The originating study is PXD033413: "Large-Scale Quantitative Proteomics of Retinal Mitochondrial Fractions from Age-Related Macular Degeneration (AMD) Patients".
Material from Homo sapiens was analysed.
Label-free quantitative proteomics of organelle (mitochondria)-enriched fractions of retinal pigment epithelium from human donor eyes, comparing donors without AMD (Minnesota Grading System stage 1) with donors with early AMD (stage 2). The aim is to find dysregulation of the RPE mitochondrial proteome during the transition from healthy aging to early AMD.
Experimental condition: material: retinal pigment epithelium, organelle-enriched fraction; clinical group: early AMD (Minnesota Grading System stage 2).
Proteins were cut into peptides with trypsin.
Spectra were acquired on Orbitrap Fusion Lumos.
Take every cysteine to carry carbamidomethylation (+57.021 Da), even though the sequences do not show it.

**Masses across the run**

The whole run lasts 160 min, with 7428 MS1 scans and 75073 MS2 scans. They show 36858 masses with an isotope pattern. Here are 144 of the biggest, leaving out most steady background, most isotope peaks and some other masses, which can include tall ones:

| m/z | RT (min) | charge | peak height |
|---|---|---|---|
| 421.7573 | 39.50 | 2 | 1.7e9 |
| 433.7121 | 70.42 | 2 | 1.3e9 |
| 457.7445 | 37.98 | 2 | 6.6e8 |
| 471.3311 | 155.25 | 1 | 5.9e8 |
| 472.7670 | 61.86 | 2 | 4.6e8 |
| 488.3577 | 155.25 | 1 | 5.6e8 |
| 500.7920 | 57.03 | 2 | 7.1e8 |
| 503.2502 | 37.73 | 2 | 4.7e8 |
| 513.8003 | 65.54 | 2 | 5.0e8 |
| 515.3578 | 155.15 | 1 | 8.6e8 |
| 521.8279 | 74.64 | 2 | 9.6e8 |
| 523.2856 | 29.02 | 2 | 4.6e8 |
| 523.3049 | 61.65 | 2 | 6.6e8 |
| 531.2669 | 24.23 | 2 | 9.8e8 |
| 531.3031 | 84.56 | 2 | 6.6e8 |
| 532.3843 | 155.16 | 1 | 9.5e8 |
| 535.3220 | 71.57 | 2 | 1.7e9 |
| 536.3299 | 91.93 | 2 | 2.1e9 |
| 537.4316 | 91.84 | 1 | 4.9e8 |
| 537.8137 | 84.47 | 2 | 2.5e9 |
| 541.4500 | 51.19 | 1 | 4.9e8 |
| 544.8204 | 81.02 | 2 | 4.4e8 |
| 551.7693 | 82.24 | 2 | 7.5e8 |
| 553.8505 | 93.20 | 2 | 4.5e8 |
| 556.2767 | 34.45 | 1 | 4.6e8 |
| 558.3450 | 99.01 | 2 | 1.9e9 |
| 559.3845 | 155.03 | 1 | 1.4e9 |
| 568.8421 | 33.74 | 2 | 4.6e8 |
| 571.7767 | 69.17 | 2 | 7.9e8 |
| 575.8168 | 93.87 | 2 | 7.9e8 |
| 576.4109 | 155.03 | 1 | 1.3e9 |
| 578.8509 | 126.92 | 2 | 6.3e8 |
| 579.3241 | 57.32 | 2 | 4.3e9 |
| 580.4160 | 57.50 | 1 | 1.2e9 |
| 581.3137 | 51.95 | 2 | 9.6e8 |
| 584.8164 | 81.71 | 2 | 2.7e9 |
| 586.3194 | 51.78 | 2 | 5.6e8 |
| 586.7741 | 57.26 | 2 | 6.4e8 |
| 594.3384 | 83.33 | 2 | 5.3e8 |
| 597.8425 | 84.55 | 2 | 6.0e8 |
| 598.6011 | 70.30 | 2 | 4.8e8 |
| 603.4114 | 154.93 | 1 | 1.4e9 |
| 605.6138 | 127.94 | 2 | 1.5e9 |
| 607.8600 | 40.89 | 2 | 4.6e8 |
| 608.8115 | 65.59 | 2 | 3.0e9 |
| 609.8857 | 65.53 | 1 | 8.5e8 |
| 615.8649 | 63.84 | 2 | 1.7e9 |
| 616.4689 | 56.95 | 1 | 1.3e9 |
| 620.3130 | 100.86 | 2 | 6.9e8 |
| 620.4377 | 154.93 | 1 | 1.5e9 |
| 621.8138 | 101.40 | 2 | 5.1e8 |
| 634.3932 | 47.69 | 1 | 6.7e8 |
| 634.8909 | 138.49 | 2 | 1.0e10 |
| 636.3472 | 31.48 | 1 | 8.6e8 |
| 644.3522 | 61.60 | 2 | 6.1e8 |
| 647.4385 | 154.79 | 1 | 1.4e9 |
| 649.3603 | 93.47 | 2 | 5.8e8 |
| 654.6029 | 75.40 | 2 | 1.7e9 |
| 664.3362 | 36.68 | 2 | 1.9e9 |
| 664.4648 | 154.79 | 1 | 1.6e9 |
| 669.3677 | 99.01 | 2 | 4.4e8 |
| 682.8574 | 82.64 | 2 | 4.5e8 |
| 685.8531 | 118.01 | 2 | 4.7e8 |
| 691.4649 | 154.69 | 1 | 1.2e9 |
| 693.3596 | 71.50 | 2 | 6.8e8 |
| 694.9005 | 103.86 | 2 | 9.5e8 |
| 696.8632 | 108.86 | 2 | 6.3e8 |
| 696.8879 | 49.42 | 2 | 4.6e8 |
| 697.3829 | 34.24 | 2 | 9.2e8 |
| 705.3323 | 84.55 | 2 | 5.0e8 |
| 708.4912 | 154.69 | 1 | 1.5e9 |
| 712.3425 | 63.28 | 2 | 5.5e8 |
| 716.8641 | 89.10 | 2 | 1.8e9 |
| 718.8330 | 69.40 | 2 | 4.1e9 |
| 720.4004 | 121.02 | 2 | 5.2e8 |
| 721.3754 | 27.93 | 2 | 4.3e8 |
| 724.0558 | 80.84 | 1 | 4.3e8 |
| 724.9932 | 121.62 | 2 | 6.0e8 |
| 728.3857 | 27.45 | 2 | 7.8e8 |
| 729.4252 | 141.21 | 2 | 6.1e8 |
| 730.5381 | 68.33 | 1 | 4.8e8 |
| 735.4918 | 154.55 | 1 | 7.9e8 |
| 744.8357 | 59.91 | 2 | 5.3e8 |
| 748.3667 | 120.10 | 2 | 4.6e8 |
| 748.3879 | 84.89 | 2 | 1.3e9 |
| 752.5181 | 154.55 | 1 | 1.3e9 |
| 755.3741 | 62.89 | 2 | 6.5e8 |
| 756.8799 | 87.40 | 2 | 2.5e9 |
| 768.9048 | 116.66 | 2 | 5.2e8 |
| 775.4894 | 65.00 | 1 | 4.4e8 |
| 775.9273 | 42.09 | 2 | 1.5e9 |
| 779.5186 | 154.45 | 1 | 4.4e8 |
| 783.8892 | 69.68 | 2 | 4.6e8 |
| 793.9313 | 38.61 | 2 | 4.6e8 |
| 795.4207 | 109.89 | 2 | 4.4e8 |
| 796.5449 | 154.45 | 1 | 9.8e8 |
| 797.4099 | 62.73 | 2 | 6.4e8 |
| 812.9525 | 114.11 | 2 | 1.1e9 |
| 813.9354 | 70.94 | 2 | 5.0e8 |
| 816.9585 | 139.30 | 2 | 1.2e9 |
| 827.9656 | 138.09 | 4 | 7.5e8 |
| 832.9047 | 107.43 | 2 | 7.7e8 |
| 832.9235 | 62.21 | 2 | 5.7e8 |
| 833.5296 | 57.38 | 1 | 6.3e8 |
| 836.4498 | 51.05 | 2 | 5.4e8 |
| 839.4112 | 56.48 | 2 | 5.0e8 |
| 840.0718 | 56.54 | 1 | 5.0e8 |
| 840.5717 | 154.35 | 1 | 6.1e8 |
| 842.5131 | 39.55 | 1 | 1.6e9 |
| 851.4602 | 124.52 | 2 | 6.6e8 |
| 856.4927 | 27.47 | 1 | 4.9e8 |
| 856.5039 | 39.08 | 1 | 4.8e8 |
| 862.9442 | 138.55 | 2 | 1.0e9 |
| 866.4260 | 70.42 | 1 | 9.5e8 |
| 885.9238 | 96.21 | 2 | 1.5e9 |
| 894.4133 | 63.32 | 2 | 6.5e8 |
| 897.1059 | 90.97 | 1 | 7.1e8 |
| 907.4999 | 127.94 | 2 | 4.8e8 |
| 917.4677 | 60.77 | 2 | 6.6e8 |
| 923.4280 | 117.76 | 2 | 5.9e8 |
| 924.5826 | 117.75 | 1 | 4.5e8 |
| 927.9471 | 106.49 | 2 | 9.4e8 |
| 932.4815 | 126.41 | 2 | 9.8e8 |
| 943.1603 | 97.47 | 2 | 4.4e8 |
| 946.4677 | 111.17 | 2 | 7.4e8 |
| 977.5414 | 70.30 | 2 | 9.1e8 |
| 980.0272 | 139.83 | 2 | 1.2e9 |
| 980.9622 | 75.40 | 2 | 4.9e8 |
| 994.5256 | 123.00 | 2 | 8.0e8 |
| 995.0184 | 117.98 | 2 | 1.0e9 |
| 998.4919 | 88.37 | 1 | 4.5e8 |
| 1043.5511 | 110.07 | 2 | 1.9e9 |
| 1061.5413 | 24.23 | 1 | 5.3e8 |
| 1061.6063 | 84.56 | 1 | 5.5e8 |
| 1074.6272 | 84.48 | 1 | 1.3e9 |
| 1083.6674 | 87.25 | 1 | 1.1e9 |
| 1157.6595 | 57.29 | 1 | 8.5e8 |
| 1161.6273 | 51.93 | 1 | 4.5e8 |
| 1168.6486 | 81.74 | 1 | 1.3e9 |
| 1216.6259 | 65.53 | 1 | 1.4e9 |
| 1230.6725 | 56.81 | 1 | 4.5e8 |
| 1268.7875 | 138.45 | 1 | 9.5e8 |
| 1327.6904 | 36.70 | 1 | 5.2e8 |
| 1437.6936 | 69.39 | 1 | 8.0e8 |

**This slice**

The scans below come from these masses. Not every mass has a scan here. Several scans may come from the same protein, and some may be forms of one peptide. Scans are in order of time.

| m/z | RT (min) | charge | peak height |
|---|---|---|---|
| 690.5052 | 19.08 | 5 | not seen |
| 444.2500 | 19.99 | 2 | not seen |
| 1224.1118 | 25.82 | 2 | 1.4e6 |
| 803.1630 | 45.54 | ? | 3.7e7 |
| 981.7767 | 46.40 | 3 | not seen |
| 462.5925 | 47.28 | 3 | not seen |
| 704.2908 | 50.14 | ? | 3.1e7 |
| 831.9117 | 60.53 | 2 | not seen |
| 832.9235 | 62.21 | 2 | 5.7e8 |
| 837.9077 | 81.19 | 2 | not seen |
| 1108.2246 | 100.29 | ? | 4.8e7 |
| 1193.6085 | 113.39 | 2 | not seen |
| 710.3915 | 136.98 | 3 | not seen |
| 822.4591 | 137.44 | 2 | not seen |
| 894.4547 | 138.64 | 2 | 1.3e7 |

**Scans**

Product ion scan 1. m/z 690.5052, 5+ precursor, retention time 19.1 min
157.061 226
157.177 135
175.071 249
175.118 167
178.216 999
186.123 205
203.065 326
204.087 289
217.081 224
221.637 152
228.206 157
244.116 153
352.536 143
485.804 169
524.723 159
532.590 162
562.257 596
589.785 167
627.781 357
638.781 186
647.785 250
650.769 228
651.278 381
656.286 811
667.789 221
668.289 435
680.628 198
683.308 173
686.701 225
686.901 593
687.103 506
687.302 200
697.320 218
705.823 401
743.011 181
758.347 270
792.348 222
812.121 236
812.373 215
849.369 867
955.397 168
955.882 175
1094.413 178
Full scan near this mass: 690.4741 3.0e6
Peptide call: unknown

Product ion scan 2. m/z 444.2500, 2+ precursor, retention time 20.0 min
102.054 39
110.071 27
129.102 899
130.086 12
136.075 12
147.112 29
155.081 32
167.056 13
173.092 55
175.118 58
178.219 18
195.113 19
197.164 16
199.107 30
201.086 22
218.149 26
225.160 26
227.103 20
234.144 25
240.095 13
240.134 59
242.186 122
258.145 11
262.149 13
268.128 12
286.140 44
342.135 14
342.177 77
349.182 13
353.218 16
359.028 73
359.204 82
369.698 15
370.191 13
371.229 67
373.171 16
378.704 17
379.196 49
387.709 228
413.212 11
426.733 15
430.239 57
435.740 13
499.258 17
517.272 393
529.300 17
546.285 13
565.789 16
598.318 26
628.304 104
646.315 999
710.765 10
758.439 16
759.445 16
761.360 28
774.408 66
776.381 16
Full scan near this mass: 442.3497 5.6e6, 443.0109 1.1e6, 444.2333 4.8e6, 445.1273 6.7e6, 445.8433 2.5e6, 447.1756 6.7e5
Peptide call: LKESAPSR
How sure: high
Peak assignments: immonium E (102.054), y1 (175.118), b2-17 (225.160), int KE-18 (240.134), b2 (242.186), int KE (258.145), y2 (262.149), y3-17 (342.177), b3-18 (353.218), y3 (359.204), b3 (371.229), y7-18(2+) (378.704), y7-17(2+) (379.196), y7(2+) (387.709), y4-17 (413.212), y4 (430.239), precursor-17(2+) (435.740), y5-18 (499.258), y5 (517.272), b5 (529.300), y6-18 (628.304), y6 (646.315), y7 (774.408)

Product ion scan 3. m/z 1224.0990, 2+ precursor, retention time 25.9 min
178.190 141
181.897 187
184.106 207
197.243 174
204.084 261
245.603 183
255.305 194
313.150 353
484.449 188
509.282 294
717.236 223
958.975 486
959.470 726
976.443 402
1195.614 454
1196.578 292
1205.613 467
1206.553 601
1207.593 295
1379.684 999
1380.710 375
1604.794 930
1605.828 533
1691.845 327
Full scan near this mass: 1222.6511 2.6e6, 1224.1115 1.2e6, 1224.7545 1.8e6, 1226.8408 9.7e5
Peptide call: DTLSNPQSPQPSPYNSPKPQHK
How sure: fairly high
Peak assignments: int PQS (313.150), y4 (509.282), y17(2+) (958.975), y17(2+) isotope (959.470), y10 (1195.614), y12 (1379.684), y14 (1604.794), y15 (1691.845)

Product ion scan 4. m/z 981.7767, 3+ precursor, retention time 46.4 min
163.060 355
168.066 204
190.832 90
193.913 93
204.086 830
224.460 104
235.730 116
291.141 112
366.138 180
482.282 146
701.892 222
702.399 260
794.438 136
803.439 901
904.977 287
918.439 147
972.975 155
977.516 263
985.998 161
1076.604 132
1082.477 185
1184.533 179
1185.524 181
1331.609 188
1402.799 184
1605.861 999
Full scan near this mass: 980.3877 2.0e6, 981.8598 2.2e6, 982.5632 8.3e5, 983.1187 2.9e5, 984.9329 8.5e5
Peptide call: IVN[Glycan:HexNAc2Hex7]VSSLAHHLGR
How sure: fairly high
Peak assignments: HexNAc-2H2O (168.066), HexNAc (204.086), HexHexNAc (366.138), y4 (482.282), Y0(2+) (701.892), Y0(2+) isotope (702.399), Y1(2+) (803.439), Y2(2+) (904.977), y9 (977.516), Y3(2+) (985.998), y10 (1076.604), Y0 (1402.799), Y1 (1605.861)

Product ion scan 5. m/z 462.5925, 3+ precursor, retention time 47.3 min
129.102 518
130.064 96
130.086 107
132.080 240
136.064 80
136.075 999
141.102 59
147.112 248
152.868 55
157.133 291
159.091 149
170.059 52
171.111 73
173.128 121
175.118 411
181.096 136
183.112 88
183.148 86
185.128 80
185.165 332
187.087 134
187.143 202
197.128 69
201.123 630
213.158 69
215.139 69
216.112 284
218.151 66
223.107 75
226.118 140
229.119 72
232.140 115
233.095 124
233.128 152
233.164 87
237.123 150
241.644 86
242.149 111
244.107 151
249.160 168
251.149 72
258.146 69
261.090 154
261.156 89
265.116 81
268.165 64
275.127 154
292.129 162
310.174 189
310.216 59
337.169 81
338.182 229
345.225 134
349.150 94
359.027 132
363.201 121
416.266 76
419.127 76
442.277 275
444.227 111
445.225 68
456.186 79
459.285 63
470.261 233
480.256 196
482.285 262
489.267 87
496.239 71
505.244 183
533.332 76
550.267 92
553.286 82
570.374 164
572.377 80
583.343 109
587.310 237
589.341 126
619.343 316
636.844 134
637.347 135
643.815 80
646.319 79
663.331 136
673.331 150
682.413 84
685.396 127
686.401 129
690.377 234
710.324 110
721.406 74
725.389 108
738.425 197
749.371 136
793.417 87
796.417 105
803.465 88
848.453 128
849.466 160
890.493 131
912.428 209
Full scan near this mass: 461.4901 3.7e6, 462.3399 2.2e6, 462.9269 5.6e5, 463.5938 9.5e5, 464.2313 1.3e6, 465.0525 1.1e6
Peptide call: IVN[Ammonia-loss]VSSLAHHLGR
How sure: medium
Peak assignments: y1 (175.118), a2 (185.165), b2 (213.158), y2 (232.140), y4-17(2+) (233.128), y4(2+) (241.644), b3 (310.174), y3 (345.225), b9-17(2+) (444.227), y9-18(2+) (480.256), y4 (482.285), y9(2+) (489.267), y11(2+) (587.310), y5 (619.343), y12(2+) (636.844), y12(2+) isotope (637.347), y6 (690.377), y7 (803.465), y8 (890.493)

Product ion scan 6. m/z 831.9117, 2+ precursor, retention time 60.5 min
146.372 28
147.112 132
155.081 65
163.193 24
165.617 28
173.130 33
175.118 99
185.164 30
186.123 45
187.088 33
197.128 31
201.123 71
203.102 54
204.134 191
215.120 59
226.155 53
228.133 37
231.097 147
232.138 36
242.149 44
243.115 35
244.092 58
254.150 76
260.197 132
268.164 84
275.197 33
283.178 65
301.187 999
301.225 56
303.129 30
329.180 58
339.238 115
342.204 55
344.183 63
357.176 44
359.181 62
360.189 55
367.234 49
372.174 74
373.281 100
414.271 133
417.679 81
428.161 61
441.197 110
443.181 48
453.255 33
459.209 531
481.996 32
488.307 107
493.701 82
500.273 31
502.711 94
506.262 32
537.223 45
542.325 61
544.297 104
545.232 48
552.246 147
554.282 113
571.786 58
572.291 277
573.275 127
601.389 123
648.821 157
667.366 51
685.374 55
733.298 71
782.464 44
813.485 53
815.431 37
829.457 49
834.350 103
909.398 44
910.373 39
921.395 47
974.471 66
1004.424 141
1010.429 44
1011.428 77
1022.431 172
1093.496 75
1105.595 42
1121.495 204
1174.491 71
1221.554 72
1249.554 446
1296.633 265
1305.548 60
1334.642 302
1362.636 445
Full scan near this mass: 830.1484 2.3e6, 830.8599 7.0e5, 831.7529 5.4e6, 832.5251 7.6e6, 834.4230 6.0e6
Peptide call: M[Oxidation]LS[Dehydrated]SGVCTSTVQLPGK
How sure: very low
Could also be: M[Oxidation]LSS[Dehydrated]GVCTSTVQLPGK, very low; M[Oxidation]LSSGVCT[Dehydrated]STVQLPGK, very low
Peak assignments (best match): y1 (147.112), y2-18 (186.123), b2-64 (197.128), y2 (204.134), b2-18 (243.115), int LPG (268.164), y3-18 (283.178), y3 (301.187), int TVQ (329.180), y4 (414.271), y5 (542.325), b6 (573.275), b7 (733.298), b8 (834.350), b10-18 (1004.424), b10 (1022.431), a11 (1093.496), b11 (1121.495), a12 (1221.554), b12 (1249.554), a13 (1334.642), b13 (1362.636)

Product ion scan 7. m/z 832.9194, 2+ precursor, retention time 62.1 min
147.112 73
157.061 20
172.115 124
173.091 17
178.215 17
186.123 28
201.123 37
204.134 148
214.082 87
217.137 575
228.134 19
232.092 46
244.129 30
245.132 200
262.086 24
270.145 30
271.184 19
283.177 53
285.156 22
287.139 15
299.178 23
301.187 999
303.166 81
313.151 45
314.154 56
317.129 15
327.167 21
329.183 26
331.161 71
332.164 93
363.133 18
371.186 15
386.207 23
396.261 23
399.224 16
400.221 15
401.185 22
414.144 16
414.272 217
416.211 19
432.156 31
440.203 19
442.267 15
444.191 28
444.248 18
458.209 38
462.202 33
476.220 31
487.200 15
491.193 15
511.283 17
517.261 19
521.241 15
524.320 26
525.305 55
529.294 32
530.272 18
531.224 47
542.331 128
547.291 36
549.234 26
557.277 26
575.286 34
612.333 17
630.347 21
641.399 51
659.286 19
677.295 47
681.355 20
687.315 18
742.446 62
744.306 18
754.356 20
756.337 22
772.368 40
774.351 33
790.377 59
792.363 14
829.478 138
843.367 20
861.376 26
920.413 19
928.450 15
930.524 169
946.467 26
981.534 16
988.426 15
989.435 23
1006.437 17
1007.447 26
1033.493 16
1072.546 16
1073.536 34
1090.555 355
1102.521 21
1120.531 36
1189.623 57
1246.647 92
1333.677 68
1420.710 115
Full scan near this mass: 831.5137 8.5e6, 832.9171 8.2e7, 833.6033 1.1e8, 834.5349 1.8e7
Peptide call: MLSSGVCTSTVQLPGK
How sure: high
Peak assignments: y1 (147.112), y2-18 (186.123), int LS (201.123), y2 (204.134), int SSG-18 (214.082), a2 (217.137), int VQ (228.134), int SSG (232.092), int SGV (244.129), b2 (245.132), int CT (262.086), y3-18 (283.177), y3 (301.187), b3-18 (314.154), int GVC (317.129), int TVQ (329.183), int SSGV (331.161), b3 (332.164), y4-18 (396.261), b4-18 (401.185), y4 (414.272), int STVQ (416.211), int TVQL (442.267), b5-18 (458.209), b5 (476.220), y5-17 (525.305), y5 (542.331), a6 (547.291), b6-18 (557.277), b6 (575.286), y6 (641.399), y7 (742.446), y8 (829.478), y9 (930.524), b10-18 (1006.437), y10-18 (1072.546), y10-17 (1073.536), y10 (1090.555), y11 (1189.623), y12 (1246.647), y13 (1333.677), y14 (1420.710)

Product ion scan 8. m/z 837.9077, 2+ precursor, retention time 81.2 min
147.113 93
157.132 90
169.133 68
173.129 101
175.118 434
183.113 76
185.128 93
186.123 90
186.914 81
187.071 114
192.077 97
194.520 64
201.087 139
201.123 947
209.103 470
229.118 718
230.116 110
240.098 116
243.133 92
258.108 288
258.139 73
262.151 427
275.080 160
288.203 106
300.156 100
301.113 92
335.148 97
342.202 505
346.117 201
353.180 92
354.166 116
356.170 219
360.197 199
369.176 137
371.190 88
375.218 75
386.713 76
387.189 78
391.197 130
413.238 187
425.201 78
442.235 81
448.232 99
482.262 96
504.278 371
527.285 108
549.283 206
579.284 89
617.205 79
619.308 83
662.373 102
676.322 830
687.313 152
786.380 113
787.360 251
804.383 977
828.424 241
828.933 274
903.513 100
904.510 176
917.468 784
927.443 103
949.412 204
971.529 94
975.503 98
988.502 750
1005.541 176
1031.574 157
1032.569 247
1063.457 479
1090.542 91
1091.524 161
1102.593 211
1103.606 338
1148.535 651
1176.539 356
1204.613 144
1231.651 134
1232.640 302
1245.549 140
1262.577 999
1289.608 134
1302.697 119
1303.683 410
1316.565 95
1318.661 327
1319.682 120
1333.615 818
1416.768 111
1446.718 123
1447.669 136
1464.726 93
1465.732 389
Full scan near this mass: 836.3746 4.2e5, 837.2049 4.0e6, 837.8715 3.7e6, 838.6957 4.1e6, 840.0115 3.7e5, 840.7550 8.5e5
Peptide call: DLLANCAIQGDLESR
How sure: high
Peak assignments: int LA-28 (157.132), y1 (175.118), int LA (185.128), a2 (201.123), b2 (229.118), int LE (243.133), y2 (262.151), int NC (275.080), int QGD (301.113), b3 (342.202), int ANC (346.117), y3 (391.197), b4 (413.238), y4 (504.278), b5 (527.285), y5 (619.308), y6 (676.322), b6 (687.313), y7-18 (786.380), y7-17 (787.360), y7 (804.383), y8 (917.468), y9 (988.502), y10 (1148.535), y11-17 (1245.549), y11 (1262.577), y12 (1333.615)
Probable second peptide in the scan: QEIAEAQQLITICR, charge 2, m/z 836.94; its peaks: b2 (258.108), y2 (335.148), b3 (371.190), y3 (448.232), y4 (549.283), y7 (903.513), y10 (1231.651)

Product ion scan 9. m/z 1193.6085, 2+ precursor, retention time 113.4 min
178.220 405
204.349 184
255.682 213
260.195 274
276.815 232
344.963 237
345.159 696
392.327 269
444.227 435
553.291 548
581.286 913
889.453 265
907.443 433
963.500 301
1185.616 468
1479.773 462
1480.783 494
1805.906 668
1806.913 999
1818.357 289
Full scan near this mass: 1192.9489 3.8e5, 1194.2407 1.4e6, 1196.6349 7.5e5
Peptide call: CIAVHPTQPFILTSSDDMLIK
How sure: fairly high
Peak assignments: y2 (260.195), b3 (345.159), b4 (444.227), a5 (553.291), b5 (581.286), b8 (907.443), y13 (1479.773), y13 isotope (1480.783)

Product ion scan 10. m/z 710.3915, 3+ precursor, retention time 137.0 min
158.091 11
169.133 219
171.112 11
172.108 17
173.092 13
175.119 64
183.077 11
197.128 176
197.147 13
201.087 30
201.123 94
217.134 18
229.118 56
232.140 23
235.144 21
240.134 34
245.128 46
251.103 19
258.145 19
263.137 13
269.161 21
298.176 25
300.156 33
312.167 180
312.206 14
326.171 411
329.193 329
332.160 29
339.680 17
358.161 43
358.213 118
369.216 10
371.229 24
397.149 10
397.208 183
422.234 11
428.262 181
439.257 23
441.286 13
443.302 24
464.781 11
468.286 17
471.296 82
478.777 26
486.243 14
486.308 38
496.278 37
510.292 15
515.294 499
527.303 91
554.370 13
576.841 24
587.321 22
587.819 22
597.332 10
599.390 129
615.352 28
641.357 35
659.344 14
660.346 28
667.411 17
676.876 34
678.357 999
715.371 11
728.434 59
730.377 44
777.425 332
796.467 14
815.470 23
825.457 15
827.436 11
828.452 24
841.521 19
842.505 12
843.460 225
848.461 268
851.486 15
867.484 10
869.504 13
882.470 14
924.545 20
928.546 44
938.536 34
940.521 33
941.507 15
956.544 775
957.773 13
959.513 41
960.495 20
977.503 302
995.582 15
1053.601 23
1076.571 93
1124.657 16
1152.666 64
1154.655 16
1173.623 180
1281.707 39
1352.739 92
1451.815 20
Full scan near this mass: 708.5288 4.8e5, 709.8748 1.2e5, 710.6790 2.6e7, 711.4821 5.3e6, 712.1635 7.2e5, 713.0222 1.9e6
Peptide call: DLEKPFLLPVEAVYSVPGR
How sure: high
Peak assignments: y1-17 (158.091), int PV-28 (169.133), int AV (171.112), int EA-28 (173.092), y1 (175.119), int EA-18 (183.077), int PV (197.128), int EA (201.087), a2 (201.123), int PF-28 (217.134), b2 (229.118), y2 (232.140), int VY-28 (235.144), int EK-18 (240.134), int PF (245.128), int YS (251.103), int EK (258.145), int VY (263.137), int VEA (300.156), y3-17 (312.167), int PVE (326.171), y3 (329.193), y6(2+) (339.680), b3 (358.161), int PFL (358.213), int LEK (371.229), int PVEA (397.208), b7(2+) (422.234), y4 (428.262), int LPVE (439.257), int PFLL (471.296), b8(2+) (478.777), int KPFL (486.308), int PVEAV (496.278), y5 (515.294), b9(2+) (527.303), b10(2+) (576.841), y11(2+) (587.321), y11(2+) isotope (587.819), b11(2+) (641.357), int PVEAVY (659.344), y6-18 (660.346), b12(2+) (676.876), y6 (678.357), b6 (730.377), y7 (777.425), a7 (815.470), b7-18 (825.457), b7 (843.460), y8 (848.461), a8 (928.546), b8-18 (938.536), b17-18(2+) (940.521), b8 (956.544), y9 (977.503), b9 (1053.601), y10 (1076.571), b10 (1152.666), y11 (1173.623), b11 (1281.707), b12 (1352.739), b13 (1451.815)

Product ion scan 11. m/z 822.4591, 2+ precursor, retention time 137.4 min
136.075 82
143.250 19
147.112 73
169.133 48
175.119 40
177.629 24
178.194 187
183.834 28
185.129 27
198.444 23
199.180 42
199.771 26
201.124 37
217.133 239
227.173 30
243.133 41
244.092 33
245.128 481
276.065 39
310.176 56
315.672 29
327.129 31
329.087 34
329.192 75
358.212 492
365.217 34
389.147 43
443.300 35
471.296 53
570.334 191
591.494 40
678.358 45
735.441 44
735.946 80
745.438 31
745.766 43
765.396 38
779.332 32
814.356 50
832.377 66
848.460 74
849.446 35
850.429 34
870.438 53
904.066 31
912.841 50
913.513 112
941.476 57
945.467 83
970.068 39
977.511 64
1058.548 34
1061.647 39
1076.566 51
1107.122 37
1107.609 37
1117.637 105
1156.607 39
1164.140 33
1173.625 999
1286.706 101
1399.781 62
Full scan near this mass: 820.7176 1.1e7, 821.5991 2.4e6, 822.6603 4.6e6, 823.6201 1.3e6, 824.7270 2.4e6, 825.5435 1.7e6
Relative to scan 10, the neutral mass is about 485.25 Da lighter. Shared peaks include that scan's y1, y3, y6, y8, y9, y10 and y11. Shifted by that mass: that scan's b6 to 245.128 (b2 here), b7 to 358.212 (b3 here), b8 to 471.296 (b4 here).
Peptide call: PFLLPVEAVYSVPGR
How sure: high
Peak assignments: immonium Y (136.075), y1 (175.119), int LL-28 (199.180), a2 (217.133), int LL (227.173), b2 (245.128), y3 (329.192), b3 (358.212), a4 (443.300), b4 (471.296), y6 (678.358), y8 (848.460), y9 (977.511), y10 (1076.566), y11-17 (1156.607), y11 (1173.625), y12 (1286.706), y13 (1399.781)

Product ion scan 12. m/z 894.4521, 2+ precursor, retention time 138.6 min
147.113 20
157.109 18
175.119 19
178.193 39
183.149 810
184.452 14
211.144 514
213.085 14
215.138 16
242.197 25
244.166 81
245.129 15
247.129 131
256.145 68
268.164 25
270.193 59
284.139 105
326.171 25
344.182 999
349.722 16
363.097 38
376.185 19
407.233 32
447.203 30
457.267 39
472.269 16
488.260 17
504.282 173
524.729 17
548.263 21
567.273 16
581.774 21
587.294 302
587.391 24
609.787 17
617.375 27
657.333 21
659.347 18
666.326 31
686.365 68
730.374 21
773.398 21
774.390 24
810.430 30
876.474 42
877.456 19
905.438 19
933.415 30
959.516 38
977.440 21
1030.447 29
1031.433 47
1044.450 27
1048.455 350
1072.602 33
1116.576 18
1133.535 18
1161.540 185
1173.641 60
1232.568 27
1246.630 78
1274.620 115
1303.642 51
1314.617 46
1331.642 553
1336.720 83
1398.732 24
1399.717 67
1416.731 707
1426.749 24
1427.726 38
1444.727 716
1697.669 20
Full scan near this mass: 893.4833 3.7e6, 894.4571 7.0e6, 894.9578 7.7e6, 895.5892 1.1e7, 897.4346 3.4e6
Peptide call: RLW[Oxidation]DVSCDLLGLPID
How sure: fairly high
Peak assignments: int LP-28 (183.149), int LP (211.144), a2 (242.197), y2 (247.129), int GLP (268.164), b2 (270.193), y3-18 (326.171), y3 (344.182), int SCD (363.097), y4 (457.267), b3 (472.269), b8(2+) (524.729), b4 (587.294), b11(2+) (666.326), b5 (686.365), b6 (773.398), b8-18 (1030.447), b8-17 (1031.433), b8 (1048.455), a9 (1133.535), b9 (1161.540), a10 (1246.630), b10 (1274.620), a11 (1303.642), b11-17 (1314.617), b11 (1331.642), a12 (1416.731), b12 (1444.727)

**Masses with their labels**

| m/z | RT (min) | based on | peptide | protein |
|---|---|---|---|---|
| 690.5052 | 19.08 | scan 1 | unknown | - |
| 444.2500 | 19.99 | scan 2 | LKESAPSR | RDH11 |
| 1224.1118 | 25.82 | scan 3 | DTLSNPQSPQPSPYNSPKPQHK | NEDD4L |
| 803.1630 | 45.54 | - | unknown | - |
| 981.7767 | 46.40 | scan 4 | IVN[Glycan:HexNAc2Hex7]VSSLAHHLGR | RDH11 |
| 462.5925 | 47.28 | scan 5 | IVN[Ammonia-loss]VSSLAHHLGR (uncertain) | RDH11, if the peptide is right |
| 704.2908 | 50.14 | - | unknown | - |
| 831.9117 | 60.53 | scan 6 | M[Oxidation]LS[Dehydrated]SGVCTSTVQLPGK (only a guess) | RDH11, if the peptide is right |
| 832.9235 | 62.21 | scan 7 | MLSSGVCTSTVQLPGK | RDH11 |
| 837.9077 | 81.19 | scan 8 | DLLANCAIQGDLESR | ACOT11 |
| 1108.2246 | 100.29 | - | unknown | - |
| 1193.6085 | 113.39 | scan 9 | CIAVHPTQPFILTSSDDMLIK | COPB2 |
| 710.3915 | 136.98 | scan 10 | DLEKPFLLPVEAVYSVPGR | TUFM |
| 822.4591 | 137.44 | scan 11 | PFLLPVEAVYSVPGR | TUFM |
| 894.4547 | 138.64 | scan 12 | RLW[Oxidation]DVSCDLLGLPID | RDH11 |

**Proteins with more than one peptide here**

- Scans 2, 4, 7 and 12: 4 peptides of Retinol dehydrogenase 11 (RDH11, Q8TC12). These scans cover residues 27-42, 164-184 and 304-318 of its 318 residues. Scans 5 and 6 may belong here too.
- Scans 10 and 11: 2 peptides of Elongation factor Tu, mitochondrial (TUFM, P49411). These scans cover residues 256-274 of its 455 residues.